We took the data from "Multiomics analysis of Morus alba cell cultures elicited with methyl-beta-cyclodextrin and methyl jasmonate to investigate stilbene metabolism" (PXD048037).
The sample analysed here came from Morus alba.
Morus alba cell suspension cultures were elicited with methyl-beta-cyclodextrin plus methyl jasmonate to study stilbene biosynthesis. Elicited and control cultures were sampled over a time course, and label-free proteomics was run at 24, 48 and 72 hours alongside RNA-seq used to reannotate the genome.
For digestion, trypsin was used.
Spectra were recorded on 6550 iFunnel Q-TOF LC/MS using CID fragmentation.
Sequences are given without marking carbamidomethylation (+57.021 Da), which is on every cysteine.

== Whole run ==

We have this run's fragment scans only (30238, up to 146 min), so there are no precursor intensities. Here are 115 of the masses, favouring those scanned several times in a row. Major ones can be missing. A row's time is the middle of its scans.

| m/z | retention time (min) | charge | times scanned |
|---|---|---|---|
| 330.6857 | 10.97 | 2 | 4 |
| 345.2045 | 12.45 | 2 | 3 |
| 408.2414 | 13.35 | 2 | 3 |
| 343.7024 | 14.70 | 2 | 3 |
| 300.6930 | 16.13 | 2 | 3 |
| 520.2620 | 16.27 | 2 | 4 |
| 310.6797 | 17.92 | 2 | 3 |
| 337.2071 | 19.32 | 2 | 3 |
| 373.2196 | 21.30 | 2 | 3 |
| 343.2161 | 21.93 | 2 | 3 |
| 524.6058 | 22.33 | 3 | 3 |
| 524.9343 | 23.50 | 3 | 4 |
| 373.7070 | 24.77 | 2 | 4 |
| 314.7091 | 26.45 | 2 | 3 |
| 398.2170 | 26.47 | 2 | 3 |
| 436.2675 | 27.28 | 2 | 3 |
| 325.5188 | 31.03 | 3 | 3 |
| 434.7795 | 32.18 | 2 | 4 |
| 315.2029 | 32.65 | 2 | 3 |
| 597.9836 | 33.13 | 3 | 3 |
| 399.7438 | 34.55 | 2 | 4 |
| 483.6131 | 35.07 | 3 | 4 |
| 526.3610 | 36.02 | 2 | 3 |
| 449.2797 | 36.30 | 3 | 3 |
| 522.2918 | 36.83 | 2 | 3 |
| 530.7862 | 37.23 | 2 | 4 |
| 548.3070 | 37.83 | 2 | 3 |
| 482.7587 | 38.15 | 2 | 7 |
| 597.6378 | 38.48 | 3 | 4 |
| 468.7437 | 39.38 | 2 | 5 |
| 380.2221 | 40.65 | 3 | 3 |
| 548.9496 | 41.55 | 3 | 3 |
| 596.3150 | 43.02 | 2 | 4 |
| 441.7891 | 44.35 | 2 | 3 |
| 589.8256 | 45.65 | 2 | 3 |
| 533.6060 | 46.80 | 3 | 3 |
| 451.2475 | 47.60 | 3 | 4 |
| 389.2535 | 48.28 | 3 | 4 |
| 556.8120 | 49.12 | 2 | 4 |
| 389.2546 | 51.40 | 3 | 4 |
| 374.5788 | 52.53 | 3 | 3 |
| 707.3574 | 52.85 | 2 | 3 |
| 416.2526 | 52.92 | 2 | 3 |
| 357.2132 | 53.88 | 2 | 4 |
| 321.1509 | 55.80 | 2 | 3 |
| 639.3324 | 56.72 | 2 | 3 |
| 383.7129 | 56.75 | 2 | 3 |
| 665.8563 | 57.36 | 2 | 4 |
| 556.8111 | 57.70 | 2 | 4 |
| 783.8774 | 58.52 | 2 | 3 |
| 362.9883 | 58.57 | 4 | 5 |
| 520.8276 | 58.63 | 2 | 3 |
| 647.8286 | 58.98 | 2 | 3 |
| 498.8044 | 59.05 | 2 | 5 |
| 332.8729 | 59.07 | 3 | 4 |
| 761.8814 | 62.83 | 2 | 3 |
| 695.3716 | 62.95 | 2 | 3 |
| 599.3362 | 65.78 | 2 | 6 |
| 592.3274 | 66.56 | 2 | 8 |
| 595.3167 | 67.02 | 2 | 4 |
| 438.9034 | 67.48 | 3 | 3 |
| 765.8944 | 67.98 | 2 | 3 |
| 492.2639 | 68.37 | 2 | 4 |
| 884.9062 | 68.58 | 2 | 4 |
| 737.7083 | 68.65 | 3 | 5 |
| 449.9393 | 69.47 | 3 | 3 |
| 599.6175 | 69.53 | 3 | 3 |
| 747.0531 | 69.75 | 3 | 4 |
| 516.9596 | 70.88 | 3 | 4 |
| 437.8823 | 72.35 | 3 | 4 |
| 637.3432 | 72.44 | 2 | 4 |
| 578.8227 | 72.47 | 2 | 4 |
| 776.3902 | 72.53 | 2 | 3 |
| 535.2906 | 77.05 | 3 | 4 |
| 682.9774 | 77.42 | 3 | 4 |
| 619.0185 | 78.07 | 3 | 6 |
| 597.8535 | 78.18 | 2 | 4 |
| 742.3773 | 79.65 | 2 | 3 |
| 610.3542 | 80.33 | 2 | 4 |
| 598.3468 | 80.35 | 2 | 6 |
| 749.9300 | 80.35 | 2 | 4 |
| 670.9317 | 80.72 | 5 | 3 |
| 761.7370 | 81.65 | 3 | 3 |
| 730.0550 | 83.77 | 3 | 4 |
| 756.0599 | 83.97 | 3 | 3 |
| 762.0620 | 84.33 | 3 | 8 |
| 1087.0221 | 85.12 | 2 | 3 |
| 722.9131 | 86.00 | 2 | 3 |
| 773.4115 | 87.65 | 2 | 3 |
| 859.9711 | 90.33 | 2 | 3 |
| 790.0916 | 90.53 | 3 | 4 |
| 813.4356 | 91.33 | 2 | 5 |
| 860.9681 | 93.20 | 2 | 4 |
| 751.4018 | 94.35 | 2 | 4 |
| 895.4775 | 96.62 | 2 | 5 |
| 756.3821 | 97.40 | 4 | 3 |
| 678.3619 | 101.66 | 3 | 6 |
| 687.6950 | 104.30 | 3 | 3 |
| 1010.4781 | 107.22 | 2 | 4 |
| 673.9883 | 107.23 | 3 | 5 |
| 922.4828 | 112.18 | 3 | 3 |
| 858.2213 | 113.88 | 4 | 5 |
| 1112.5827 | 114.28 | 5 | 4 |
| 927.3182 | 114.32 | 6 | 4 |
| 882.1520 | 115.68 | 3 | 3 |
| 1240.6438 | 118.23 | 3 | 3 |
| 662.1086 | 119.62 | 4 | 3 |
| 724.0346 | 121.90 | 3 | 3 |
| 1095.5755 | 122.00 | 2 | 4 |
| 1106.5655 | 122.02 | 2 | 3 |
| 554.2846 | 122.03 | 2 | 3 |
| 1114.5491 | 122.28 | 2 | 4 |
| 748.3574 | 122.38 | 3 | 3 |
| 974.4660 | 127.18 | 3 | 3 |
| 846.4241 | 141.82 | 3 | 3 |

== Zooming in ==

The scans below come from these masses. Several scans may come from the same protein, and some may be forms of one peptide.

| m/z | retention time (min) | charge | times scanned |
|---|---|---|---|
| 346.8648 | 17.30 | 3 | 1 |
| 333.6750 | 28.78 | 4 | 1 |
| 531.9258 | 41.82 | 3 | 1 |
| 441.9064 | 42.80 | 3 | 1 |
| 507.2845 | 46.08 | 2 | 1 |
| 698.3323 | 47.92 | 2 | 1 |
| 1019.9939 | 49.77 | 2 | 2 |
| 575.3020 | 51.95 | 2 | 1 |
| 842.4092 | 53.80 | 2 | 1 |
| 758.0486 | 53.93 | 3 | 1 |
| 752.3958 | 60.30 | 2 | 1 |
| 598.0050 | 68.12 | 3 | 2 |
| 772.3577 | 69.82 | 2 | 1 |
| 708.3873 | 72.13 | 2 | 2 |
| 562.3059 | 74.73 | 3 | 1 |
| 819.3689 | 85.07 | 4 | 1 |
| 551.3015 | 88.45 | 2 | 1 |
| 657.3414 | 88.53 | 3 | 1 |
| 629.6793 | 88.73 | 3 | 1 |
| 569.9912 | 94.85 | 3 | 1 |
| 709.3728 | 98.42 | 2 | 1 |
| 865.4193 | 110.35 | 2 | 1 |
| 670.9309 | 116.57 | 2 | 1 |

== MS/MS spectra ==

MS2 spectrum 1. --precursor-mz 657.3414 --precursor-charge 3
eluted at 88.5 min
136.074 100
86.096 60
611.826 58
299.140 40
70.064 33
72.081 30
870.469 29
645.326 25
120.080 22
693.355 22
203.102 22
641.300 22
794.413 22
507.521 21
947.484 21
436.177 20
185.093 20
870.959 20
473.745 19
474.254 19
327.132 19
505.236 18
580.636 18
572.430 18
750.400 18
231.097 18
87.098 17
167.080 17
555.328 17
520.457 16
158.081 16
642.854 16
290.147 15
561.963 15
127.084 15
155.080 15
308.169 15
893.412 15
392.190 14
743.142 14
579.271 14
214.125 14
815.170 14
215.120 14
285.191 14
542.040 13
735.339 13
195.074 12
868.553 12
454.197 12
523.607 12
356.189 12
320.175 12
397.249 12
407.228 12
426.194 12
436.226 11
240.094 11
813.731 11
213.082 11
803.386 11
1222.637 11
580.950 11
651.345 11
Candidate sequences:
1. ETGPSLYYIDYIASLHK	high, 90%
Protein: Proteasome subunit beta (L484_002590, W9SNM7, Morus notabilis)
Fragment ions: imm(Y) at 136.074 | imm(L/I) at 86.096 | y10^2 at 611.826 | imm(P) at 70.064 | y15^2 at 870.469 | y11^2 at 693.355 | a2 at 203.102 | y8^2 at 473.745 | y15^3 at 580.636 | b2 at 231.097 | y5 at 555.328 | b8-H2O at 893.412 | b5-H2O at 454.197 | y3 at 397.249 | y7-H2O^2 at 407.228 | y10 at 1222.637

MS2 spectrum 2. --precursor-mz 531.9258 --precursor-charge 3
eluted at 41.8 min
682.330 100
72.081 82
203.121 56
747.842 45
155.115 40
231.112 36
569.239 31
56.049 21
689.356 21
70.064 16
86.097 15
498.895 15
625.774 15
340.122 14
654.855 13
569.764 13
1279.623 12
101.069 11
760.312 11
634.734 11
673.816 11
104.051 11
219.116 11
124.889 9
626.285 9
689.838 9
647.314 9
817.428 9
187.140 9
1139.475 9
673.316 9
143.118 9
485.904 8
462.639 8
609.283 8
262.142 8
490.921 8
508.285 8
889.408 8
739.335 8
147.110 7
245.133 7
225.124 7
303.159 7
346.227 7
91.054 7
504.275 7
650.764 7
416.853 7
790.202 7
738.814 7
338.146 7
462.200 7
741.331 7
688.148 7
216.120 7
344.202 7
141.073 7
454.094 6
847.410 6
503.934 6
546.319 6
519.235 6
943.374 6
Candidate sequences:
1. VMLLGHSDSYTQDK	high, 90%
Protein: a variant or close relative of Pectate lyase (L484_017690, W9SGL1, Morus notabilis)
Fragment ions: y12^2 at 682.330 | imm(V) at 72.081 | a2 at 203.121 | y13^2 at 747.842 | b2 at 231.112 | y10^2 at 569.239 | imm(L/I) at 86.097 | y13^3 at 498.895 | y11^2 at 625.774 | int. HSD at 340.122 | imm(Q) at 101.069 | y12-NH3^2 at 673.816 | imm(M) at 104.051 | y12-H2O^2 at 673.316 | y2 at 262.142 | y13-NH3^2 at 739.335 | y1 at 147.110 | y6 at 741.331 | b3 at 344.202 | y8 at 943.374

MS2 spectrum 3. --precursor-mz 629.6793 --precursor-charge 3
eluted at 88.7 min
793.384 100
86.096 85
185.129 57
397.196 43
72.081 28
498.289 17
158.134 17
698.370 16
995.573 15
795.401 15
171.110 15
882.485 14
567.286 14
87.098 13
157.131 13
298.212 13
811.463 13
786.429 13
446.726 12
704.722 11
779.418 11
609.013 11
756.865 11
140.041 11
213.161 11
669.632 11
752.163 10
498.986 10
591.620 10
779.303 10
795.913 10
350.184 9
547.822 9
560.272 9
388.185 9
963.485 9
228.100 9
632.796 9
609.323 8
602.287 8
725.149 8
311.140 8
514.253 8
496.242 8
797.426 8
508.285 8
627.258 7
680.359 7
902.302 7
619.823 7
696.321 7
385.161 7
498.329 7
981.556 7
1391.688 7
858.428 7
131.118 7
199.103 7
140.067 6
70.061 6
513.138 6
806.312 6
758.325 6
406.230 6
Candidate sequences:
1. ALIPTDLSIAVPEGTYAR	high, 85%
2. ALIPTDSLIAVPEGTYAR	very low, 5%
Protein: Deoxyuridine 5'-triphosphate nucleotidohydrolase (L484_021183, W9RT19, Morus notabilis)
Fragment ions (best match): y7 at 793.384 | imm(L/I) at 86.096 | b2 at 185.129 | y7^2 at 397.196 | imm(V) at 72.081 | b10 at 995.573 | y15^2 at 795.401 | y5 at 567.286 | imm(L/I) isotope at 87.098 | a2 at 157.131 | b3 at 298.212 | b8 at 811.463 | y8^2 at 446.726 | y7-H2O^2 at 388.185 | y9 at 963.485 | y6 at 696.321

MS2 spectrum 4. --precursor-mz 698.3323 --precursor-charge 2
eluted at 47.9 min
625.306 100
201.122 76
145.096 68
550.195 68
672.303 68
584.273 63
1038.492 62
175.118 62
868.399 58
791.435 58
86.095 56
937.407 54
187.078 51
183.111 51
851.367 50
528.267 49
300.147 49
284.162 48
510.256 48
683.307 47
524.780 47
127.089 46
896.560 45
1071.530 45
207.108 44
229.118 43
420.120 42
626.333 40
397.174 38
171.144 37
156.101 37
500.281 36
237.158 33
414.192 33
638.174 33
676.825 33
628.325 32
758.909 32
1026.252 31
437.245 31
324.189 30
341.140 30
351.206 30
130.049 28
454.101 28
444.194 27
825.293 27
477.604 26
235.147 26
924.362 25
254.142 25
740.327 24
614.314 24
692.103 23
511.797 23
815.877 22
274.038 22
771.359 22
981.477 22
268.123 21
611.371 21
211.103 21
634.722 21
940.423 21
Candidate sequences:
1. EVEGIQDGMYVR	very high, 99%
Protein: Replication factor A protein 2 (L484_004426, W9RJ75, Morus notabilis)
Fragment ions: y5 at 625.306 | a2 at 201.122 | y10^2 at 584.273 | y9 at 1038.492 | y1 at 175.118 | y7 at 868.399 | imm(L/I) at 86.095 | y7-NH3 at 851.367 | b5 at 528.267 | b5-H2O at 510.256 | b2 at 229.118 | b4-H2O at 397.174 | int. GIQD at 414.192 | y3 at 437.245 | y6 at 740.327 | b7 at 771.359 | y8 at 981.477 | b2-H2O at 211.103

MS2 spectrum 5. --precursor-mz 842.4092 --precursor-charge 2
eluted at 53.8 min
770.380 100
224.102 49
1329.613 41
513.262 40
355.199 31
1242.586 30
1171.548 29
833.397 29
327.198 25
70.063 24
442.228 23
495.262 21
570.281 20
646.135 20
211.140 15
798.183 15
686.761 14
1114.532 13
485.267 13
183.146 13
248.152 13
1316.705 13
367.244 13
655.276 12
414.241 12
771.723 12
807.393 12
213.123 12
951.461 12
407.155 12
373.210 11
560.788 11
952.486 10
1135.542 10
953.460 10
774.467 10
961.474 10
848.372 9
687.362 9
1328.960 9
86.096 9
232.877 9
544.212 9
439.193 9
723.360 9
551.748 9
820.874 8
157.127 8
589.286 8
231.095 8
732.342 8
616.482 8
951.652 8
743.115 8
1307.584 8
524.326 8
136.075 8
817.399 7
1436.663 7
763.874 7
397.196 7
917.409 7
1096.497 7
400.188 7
Candidate sequences:
1. GSPLSAGYDLSSATETK	very high, 99%
Protein: Deoxyuridine 5'-triphosphate nucleotidohydrolase (L484_021183, W9RT19, Morus notabilis)
Fragment ions: y15^2 at 770.380 | b3-H2O at 224.102 | y13 at 1329.613 | b6 at 513.262 | b4 at 355.199 | y12 at 1242.586 | y11 at 1171.548 | precursor-H2O^2 at 833.397 | imm(P) at 70.063 | b5 at 442.228 | b6-H2O at 495.262 | b7 at 570.281 | y10 at 1114.532 | y9 at 951.461 | int. AGYD at 407.155 | b12 at 1135.542 | b10 at 961.474 | b9 at 848.372 | imm(L/I) at 86.096 | y7 at 723.360 | imm(Y) at 136.075 | b15 at 1436.663 | y10-H2O at 1096.497

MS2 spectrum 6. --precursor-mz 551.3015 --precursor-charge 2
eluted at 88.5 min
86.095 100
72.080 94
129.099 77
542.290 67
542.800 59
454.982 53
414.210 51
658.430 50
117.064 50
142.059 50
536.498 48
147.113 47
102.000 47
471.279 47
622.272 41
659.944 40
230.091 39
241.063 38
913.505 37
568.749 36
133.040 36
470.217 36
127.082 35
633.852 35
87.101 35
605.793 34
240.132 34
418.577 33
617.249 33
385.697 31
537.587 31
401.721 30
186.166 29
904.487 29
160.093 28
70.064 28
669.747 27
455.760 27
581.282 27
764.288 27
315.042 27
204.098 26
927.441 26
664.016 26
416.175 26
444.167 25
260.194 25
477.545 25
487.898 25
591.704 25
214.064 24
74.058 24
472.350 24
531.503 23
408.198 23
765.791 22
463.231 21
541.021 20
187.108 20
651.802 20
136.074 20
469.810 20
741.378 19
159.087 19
Candidate sequences:
1. CPWWLVIK	very high, 98%
Protein: Peptidase M20 dimerisation domain-containing protein (L484_002939, W9R3V0, Morus notabilis)
Fragment ions: imm(L/I) at 86.095 | imm(V) at 72.080 | precursor-H2O^2 at 542.290 | y5 at 658.430 | y1 at 147.113 | y7^2 at 471.279 | int. PWW at 470.217 | imm(P) at 70.064 | a3 at 416.175 | b3 at 444.167 | y2 at 260.194 | y4 at 472.350

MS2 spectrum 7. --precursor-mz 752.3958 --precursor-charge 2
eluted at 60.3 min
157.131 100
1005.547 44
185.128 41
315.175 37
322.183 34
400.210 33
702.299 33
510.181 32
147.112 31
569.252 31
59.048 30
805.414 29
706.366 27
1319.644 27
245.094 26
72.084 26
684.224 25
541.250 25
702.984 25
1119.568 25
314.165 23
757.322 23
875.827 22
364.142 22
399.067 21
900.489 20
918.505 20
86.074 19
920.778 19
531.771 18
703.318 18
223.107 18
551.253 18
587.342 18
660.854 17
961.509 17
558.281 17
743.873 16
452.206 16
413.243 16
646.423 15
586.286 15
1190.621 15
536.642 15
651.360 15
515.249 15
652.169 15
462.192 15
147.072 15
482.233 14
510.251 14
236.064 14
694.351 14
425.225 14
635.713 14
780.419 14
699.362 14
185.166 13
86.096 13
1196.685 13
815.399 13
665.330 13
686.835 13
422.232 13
Candidate sequences:
1. LAEANSLVTSIEEK	very high, 99%
Protein: Nuclear matrix constituent protein 1-like protein (L484_009144, W9R5Q2, Morus notabilis)
Fragment ions: a2 at 157.131 | y9 at 1005.547 | b2 at 185.128 | y1 at 147.112 | b6-NH3 at 569.252 | y7 at 805.414 | y6 at 706.366 | y12 at 1319.644 | imm(V) at 72.084 | y10 at 1119.568 | b3 at 314.165 | y8-H2O at 900.489 | y8 at 918.505 | a6 at 558.281 | precursor-NH3^2 at 743.873 | b6 at 586.286 | y11 at 1190.621 | b5-NH3 at 482.233 | b8-H2O at 780.419 | b7 at 699.362 | imm(L/I) at 86.096 | y13-H2O^2 at 686.835

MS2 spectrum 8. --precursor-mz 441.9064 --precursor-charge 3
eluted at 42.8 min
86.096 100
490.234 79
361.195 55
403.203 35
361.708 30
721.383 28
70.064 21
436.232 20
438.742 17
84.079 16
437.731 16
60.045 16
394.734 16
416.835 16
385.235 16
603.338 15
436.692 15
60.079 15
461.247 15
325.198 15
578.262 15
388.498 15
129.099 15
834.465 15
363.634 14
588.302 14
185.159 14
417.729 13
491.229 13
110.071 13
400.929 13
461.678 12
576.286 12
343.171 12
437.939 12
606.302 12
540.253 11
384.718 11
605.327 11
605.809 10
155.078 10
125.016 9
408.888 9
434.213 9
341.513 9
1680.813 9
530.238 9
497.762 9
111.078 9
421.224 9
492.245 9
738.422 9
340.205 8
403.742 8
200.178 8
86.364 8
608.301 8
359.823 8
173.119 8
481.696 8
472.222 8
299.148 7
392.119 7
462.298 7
Candidate sequences:
1. LLHELDISNNR	high, 90%
Protein: Cell wall hydroxyproline-rich glycoprotein (L484_024423, W9S7U2, Morus notabilis)
Fragment ions: imm(L/I) at 86.096 | y4 at 490.234 | b6^2 at 361.195 | y3 at 403.203 | b6 at 721.383 | imm(S) at 60.045 | b7 at 834.465 | imm(H) at 110.071 | y10^2 at 605.809 | y4-H2O at 472.222

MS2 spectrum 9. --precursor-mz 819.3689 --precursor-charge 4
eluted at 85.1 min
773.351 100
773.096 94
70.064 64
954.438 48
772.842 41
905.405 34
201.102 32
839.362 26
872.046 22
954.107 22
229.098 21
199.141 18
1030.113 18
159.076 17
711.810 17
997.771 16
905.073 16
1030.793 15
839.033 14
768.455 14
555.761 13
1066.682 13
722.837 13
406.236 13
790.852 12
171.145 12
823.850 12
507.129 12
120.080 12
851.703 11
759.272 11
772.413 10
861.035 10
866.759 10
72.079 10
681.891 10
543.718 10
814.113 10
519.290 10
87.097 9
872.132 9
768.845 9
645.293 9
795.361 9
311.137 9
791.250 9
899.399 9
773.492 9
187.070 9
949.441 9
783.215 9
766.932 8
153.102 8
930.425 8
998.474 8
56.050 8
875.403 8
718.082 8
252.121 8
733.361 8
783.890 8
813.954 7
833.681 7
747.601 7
Candidate sequences: no confident match

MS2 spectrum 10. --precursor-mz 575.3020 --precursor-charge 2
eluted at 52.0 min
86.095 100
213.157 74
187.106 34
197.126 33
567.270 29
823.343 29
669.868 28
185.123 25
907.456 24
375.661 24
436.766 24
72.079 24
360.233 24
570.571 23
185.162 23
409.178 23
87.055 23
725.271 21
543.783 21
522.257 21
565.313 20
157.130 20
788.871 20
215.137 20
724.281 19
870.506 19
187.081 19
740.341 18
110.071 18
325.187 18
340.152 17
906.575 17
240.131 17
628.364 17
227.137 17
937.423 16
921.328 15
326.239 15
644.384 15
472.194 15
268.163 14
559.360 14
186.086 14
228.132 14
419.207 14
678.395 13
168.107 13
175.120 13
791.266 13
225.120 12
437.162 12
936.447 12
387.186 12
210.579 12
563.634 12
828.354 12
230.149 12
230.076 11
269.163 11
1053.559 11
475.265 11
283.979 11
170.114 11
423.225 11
Candidate sequences:
1. ELDNINYLR	very high, 98%
Protein: Nuclear matrix constituent protein 1-like protein (L484_009144, W9R5Q2, Morus notabilis)
Fragment ions: imm(L/I) at 86.095 | b5-H2O at 567.270 | y7 at 907.456 | imm(N) at 87.055 | y4 at 565.313 | a2 at 215.137 | b3-H2O at 340.152 | y5 at 678.395 | y1 at 175.120 | b2-H2O at 225.120

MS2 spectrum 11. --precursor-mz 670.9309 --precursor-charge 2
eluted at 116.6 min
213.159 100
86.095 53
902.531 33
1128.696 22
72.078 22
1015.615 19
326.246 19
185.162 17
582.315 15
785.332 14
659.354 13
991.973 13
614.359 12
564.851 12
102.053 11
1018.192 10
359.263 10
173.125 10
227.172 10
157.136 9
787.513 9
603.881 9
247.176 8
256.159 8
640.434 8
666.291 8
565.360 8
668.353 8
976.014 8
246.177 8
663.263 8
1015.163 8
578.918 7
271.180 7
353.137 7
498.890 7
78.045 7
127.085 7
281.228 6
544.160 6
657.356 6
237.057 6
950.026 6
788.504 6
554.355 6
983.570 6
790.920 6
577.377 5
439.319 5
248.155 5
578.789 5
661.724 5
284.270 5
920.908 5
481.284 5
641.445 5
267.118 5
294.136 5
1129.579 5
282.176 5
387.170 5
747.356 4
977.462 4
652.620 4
Candidate sequences:
1. IVLLDFPALLVK	very high, 99%
Protein: Stress-response A/B barrel domain-containing protein (L484_008983, W9R3D6, Morus notabilis)
Fragment ions: b2 at 213.159 | imm(L/I) at 86.095 | y8 at 902.531 | y10 at 1128.696 | imm(V) at 72.078 | y9 at 1015.615 | b3 at 326.246 | a2 at 185.162 | y10^2 at 564.851 | y3 at 359.263 | int. LL at 227.172 | y7 at 787.513 | y6 at 640.434 | y2 at 246.177 | b5 at 554.355

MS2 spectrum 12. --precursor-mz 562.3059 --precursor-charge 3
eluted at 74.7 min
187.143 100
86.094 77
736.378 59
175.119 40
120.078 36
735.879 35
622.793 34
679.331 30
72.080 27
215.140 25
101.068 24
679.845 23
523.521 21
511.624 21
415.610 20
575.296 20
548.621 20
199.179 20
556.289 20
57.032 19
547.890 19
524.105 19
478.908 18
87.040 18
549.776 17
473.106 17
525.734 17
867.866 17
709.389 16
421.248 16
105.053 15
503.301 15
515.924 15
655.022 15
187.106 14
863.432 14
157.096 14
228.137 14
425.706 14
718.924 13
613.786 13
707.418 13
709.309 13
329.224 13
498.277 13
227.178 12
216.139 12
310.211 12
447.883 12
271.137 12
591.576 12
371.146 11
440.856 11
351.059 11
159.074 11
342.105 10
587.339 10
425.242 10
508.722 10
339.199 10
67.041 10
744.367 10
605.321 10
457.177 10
Candidate sequences:
1. TLLLEQYDFLHHR	high, 85%
Protein: Putative sarcosine oxidase (L484_019852, W9S9T8, Morus notabilis)
Fragment ions: a2 at 187.143 | imm(L/I) at 86.094 | y11^2 isotope at 736.378 | y1 at 175.119 | y11^2 at 735.879 | y9^2 at 622.793 | y10^2 at 679.331 | b2 at 215.140 | precursor-H2O^3 at 556.289 | y5 at 709.389 | y9-H2O^2 at 613.786 | b3-H2O at 310.211

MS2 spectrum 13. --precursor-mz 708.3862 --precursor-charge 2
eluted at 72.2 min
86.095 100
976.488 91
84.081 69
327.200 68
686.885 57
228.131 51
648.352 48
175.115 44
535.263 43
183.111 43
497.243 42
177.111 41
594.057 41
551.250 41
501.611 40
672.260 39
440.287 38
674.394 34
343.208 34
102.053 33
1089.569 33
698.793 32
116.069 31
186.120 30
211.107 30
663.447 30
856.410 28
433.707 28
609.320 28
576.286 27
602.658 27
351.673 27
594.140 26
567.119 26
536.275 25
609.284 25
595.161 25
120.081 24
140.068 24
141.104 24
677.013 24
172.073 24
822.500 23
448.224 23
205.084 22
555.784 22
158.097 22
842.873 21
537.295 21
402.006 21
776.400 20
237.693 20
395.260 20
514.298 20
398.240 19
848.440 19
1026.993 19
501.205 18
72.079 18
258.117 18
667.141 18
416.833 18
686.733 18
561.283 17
Candidate sequences:
1. INVLEAQISCLR	very high, 99%
Protein: Golgin candidate 5 (L484_026219, W9RUW8, Morus notabilis)
Fragment ions: imm(L/I) at 86.095 | y8 at 976.488 | b3 at 327.200 | b2 at 228.131 | y5 at 648.352 | y4 at 535.263 | b4 at 440.287 | y9 at 1089.569 | b2-NH3 at 211.107 | y9-H2O^2 at 536.275 | y6 at 776.400 | imm(V) at 72.079

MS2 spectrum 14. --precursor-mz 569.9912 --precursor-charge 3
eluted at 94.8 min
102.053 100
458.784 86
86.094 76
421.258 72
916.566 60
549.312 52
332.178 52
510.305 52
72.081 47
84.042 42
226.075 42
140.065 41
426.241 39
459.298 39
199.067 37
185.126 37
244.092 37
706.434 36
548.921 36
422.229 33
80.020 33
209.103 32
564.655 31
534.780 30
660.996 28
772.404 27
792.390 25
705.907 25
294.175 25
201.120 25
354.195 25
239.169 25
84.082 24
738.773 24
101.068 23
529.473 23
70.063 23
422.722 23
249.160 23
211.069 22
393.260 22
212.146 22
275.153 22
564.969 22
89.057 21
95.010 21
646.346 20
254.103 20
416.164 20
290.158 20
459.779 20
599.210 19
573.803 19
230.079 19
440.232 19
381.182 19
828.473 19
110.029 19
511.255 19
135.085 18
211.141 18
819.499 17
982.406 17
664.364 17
Candidate sequences:
1. HAVIQNEPLWIIFK	very high, 99%
Protein: Pectate lyase (L484_017690, W9SGL1, Morus notabilis)
Fragment ions: y7^2 at 458.784 | imm(L/I) at 86.094 | b4 at 421.258 | y7 at 916.566 | b5 at 549.312 | b6^2 at 332.178 | int. PLWI at 510.305 | imm(V) at 72.081 | y5 at 706.434 | b2 at 209.103 | b7 at 792.390 | y2 at 294.175 | imm(K-NH3) at 84.082 | imm(P) at 70.063 | a4 at 393.260 | b3-H2O at 290.158 | y6 at 819.499

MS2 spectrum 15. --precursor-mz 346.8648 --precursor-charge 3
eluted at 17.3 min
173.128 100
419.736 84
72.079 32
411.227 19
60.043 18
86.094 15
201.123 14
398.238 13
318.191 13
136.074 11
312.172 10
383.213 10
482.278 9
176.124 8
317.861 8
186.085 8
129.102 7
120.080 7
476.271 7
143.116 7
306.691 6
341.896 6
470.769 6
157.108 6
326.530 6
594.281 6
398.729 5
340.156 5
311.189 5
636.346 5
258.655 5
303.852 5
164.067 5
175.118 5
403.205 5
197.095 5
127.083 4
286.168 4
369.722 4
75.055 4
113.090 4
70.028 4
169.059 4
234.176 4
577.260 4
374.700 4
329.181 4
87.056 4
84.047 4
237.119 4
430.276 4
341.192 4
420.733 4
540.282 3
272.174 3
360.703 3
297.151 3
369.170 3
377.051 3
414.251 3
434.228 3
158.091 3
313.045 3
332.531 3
Candidate sequences: none found

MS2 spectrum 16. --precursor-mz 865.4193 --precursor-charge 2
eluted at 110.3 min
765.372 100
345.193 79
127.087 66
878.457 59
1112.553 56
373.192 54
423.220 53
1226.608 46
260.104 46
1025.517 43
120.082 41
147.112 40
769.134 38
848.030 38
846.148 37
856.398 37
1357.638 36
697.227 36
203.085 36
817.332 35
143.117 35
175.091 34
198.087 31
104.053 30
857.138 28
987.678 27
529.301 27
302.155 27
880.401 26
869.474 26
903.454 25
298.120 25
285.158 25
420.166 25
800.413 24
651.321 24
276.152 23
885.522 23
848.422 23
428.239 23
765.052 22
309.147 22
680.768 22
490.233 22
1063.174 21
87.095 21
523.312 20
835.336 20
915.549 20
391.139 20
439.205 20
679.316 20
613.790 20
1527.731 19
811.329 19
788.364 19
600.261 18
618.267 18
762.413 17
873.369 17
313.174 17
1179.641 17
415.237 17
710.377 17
Candidate sequences:
1. AMGIMNSFINDIFEK	very high, 99%
Protein: Histone H2B (L484_010834, W9SC31, Morus notabilis)
Fragment ions: y6 at 765.372 | a4 at 345.193 | y7 at 878.457 | y9 at 1112.553 | b4 at 373.192 | y3 at 423.220 | y10 at 1226.608 | b3 at 260.104 | y8 at 1025.517 | imm(F) at 120.082 | y1 at 147.112 | precursor-H2O^2 at 856.398 | y11 at 1357.638 | b2 at 203.085 | a2 at 175.091 | imm(M) at 104.053 | y5 at 651.321 | y2 at 276.152 | b8-NH3 at 835.336 | y11^2 at 679.316 | y10^2 at 613.790 | y13 at 1527.731 | b6-H2O at 600.261 | b6 at 618.267

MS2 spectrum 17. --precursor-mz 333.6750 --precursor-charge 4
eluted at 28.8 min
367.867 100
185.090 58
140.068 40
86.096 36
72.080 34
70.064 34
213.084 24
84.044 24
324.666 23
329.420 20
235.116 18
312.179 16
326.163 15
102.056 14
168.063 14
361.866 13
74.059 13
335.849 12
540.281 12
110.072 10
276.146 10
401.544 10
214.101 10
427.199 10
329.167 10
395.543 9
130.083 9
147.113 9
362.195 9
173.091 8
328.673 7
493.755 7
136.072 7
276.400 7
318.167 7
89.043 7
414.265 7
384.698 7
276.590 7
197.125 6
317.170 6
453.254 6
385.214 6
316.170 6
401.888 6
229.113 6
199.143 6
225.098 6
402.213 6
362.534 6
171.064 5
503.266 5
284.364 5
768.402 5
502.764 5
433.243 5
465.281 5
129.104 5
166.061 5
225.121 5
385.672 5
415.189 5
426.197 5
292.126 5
Candidate sequences:
1. ETPHVVELDHR	very high, 98%
Protein: Glutaredoxin domain-containing protein (L484_024302, W9QHE7, Morus notabilis)
Fragment ions: y9^3 at 367.867 | imm(L/I) at 86.096 | imm(V) at 72.080 | imm(P) at 70.064 | b2-H2O at 213.084 | imm(E-H2O) at 84.044 | precursor-NH3^4 at 329.420 | int. PH at 235.116 | y2 at 312.179 | y5-H2O^2 at 326.163 | a1 at 102.056 | imm(T) at 74.059 | y4 at 540.281 | imm(H) at 110.072 | y9^4 at 276.146 | y10^3 at 401.544 | y3^2 at 214.101 | y3 at 427.199 | precursor-H2O^4 at 329.167 | y8-H2O^2 at 493.755 | y9^4 isotope at 276.400 | y6^2 at 384.698 | int. VV at 199.143 | y8^2 isotope at 503.266 | y6 at 768.402 | y8^2 at 502.764

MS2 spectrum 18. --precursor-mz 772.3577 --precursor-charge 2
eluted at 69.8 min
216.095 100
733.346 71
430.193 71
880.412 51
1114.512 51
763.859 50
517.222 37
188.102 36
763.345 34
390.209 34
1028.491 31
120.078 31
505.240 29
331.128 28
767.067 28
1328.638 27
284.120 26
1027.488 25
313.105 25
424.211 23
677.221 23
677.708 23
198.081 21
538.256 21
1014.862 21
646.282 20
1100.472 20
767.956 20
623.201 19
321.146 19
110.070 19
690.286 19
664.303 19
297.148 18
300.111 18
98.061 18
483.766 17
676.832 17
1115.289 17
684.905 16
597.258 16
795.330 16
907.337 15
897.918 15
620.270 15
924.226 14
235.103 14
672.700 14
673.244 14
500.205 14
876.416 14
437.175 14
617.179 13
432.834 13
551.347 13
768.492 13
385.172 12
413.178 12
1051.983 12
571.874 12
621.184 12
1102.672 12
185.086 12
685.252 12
Candidate sequences:
1. NTDVSFFLDDGTGR	very high, 99%
Protein: Replication factor A protein 2 (L484_004426, W9RJ75, Morus notabilis)
Fragment ions: b2 at 216.095 | y7 at 733.346 | b4 at 430.193 | y8 at 880.412 | y10 at 1114.512 | b5 at 517.222 | a2 at 188.102 | precursor-H2O^2 at 763.345 | y4 at 390.209 | y9 isotope at 1028.491 | y5 at 505.240 | b3 at 331.128 | y9 at 1027.488 | b6-H2O at 646.282 | b6 at 664.303 | y6 at 620.270 | b5-NH3 at 500.205

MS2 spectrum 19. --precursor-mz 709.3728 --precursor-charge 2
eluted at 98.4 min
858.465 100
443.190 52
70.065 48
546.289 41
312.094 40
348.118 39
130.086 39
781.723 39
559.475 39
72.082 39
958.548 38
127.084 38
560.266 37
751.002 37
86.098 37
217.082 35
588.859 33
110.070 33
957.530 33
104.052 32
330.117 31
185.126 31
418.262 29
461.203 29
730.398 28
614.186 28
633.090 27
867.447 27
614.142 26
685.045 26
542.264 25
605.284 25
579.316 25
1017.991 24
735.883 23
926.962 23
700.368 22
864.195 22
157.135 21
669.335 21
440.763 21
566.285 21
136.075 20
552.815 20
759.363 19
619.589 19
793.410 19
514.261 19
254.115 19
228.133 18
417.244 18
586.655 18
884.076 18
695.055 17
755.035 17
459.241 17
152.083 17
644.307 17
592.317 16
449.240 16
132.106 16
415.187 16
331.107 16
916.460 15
Candidate sequences: not identified

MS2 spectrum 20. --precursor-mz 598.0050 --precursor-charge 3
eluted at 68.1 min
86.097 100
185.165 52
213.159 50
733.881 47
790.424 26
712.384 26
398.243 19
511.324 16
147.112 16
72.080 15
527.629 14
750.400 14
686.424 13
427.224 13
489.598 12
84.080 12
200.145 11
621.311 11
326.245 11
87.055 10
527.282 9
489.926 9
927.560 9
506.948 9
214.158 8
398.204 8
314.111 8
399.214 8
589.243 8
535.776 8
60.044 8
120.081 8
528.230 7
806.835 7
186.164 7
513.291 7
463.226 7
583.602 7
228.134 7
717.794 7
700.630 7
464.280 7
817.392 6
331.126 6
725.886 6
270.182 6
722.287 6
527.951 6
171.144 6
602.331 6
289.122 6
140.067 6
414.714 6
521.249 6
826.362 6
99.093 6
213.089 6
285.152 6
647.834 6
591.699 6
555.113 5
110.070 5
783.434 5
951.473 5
Candidate sequences:
1. LVLPGELAK(carb)HAVSEGTK	very low, 35%
Protein: Histone H2B (L484_010834, W9SC31, Morus notabilis), if the peptide is right
Fragment ions: imm(L/I) at 86.097 | a2 at 185.165 | b2 at 213.159 | y14^2 at 733.881 | y15^2 at 790.424 | y1 at 147.112 | imm(V) at 72.080 | imm(K-NH3) at 84.080 | b3 at 326.245 | y15^3 at 527.282 | y10^2 at 535.776 | imm(S) at 60.044 | y8^2 at 414.714 | y5 at 521.249 | y12-H2O^2 at 647.834 | imm(H) at 110.070

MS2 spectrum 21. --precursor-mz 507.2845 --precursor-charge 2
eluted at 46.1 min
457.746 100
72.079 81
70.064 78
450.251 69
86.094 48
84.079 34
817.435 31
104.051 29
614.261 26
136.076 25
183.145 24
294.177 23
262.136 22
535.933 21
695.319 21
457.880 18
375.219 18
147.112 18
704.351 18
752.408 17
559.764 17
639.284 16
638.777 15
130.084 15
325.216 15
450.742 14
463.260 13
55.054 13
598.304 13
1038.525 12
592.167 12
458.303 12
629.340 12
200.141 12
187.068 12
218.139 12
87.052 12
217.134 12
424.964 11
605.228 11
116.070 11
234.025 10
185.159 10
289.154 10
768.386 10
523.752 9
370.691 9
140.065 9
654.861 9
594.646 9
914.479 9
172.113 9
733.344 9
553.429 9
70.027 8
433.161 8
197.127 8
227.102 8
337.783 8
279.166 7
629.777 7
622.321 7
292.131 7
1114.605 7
Candidate sequences:
1. VPIDDVIDK	high, 90%
Protein: DUF1421 domain-containing protein (L484_020546, W9S8S3, Morus notabilis)
Fragment ions: y8^2 at 457.746 | imm(V) at 72.079 | imm(P) at 70.064 | imm(L/I) at 86.094 | y7 at 817.435 | y2 at 262.136 | y3 at 375.219 | y1 at 147.112 | y6 at 704.351 | b7 at 752.408 | y1-NH3 at 130.084 | y8 at 914.479 | b2 at 197.127

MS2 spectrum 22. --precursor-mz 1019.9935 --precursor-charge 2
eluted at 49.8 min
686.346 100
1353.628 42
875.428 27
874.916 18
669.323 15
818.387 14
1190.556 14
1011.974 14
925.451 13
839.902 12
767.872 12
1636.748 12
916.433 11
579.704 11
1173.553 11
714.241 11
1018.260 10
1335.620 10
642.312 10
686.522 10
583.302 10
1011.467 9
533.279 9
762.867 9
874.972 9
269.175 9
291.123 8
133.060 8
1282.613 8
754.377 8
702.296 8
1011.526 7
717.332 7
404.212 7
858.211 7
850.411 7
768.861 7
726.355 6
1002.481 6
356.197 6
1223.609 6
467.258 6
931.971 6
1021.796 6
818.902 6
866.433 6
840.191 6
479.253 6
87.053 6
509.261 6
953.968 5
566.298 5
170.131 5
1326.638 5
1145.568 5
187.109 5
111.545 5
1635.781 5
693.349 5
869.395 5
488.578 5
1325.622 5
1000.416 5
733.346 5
Candidate sequences: not identified

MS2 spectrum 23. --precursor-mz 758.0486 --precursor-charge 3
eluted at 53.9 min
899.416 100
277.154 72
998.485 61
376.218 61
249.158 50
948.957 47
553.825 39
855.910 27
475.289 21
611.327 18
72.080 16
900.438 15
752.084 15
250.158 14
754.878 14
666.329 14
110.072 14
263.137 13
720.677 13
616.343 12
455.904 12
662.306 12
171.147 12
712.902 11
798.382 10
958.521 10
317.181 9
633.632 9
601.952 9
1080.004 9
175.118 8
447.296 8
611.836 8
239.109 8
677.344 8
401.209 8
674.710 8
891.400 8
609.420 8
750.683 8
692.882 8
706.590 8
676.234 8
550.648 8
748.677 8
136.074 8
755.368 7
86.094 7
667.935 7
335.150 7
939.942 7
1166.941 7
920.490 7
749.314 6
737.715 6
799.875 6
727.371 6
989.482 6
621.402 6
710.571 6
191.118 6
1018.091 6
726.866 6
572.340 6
Candidate sequences:
1. IYVVSDSGDDDPVNPRPGTLR	very high, 99%
Protein: Pectate lyase (L484_017690, W9SGL1, Morus notabilis)
Fragment ions: y17^2 at 899.416 | b2 at 277.154 | y19^2 at 998.485 | b3 at 376.218 | a2 at 249.158 | y18^2 at 948.957 | y10^2 at 553.825 | y16^2 at 855.910 | b4 at 475.289 | y11^2 at 611.327 | imm(V) at 72.080 | y14^2 at 754.878 | int. YV at 263.137 | y15^2 at 798.382 | y20^2 at 1080.004 | y1 at 175.118 | a4 at 447.296 | b6 at 677.344 | imm(Y) at 136.074 | imm(L/I) at 86.094 | y18-H2O^2 at 939.942 | y19-H2O^2 at 989.482

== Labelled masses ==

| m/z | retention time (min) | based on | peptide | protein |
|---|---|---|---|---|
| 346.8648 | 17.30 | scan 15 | unknown | - |
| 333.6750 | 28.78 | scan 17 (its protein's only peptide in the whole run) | ETPHVVELDHR | Glutaredoxin domain-containing protein (W9QHE7) (rests on one peptide) |
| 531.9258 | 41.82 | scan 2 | VMLLGHSDSYTQDK | a variant or close relative of Pectate lyase (W9SGL1) |
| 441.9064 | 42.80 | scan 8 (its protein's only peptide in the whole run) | LLHELDISNNR | Cell wall hydroxyproline-rich glycoprotein (W9S7U2) (rests on one peptide) |
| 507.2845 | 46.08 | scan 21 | VPIDDVIDK | DUF1421 domain-containing protein (W9S8S3) |
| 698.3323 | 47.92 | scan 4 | EVEGIQDGMYVR | Replication factor A protein 2 (W9RJ75) |
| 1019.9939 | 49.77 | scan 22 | unknown | - |
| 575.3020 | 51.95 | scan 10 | ELDNINYLR | Nuclear matrix constituent protein 1-like protein (W9R5Q2) |
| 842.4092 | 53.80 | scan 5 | GSPLSAGYDLSSATETK | Deoxyuridine 5'-triphosphate nucleotidohydrolase (W9RT19) |
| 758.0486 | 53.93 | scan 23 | IYVVSDSGDDDPVNPRPGTLR | Pectate lyase (W9SGL1) |
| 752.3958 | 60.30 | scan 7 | LAEANSLVTSIEEK | Nuclear matrix constituent protein 1-like protein (W9R5Q2) |
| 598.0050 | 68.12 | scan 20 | LVLPGELAK(carb)HAVSEGTK (only a guess) | Histone H2B (W9SC31), if the peptide is right |
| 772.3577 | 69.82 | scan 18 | NTDVSFFLDDGTGR | Replication factor A protein 2 (W9RJ75) |
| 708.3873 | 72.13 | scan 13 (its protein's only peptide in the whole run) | INVLEAQISCLR | Golgin candidate 5 (W9RUW8) (rests on one peptide) |
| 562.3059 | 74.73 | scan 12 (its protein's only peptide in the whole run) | TLLLEQYDFLHHR | Putative sarcosine oxidase (W9S9T8) (rests on one peptide) |
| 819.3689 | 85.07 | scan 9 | unknown | - |
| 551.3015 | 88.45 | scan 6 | CPWWLVIK | Peptidase M20 dimerisation domain-containing protein (W9R3V0) |
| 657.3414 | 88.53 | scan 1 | ETGPSLYYIDYIASLHK | Proteasome subunit beta (W9SNM7) |
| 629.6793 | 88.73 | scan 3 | ALIPTDLSIAVPEGTYAR | Deoxyuridine 5'-triphosphate nucleotidohydrolase (W9RT19) |
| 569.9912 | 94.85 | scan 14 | HAVIQNEPLWIIFK | Pectate lyase (W9SGL1) |
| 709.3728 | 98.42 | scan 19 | unknown | - |
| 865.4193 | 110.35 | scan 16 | AMGIMNSFINDIFEK | Histone H2B (W9SC31) |
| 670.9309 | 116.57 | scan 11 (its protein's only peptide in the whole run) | IVLLDFPALLVK | Stress-response A/B barrel domain-containing protein (W9R3D6) (rests on one peptide) |

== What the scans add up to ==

- Scans 2, 14 and 23: 3 peptides of Pectate lyase (L484_017690, W9SGL1, Morus notabilis) or of its close relatives.
- Scans 3 and 5: 2 peptides of Deoxyuridine 5'-triphosphate nucleotidohydrolase (L484_021183, W9RT19, Morus notabilis). These scans cover residues 51-67 and 74-91 of its 173 residues.
- Scans 4 and 18: 2 peptides of Replication factor A protein 2 (L484_004426, W9RJ75, Morus notabilis). These scans cover residues 86-99 and 114-125 of its 282 residues.
- Scans 7 and 10: 2 peptides of Nuclear matrix constituent protein 1-like protein (L484_009144, W9R5Q2, Morus notabilis). These scans cover residues 181-194 and 689-697 of its 1203 residues.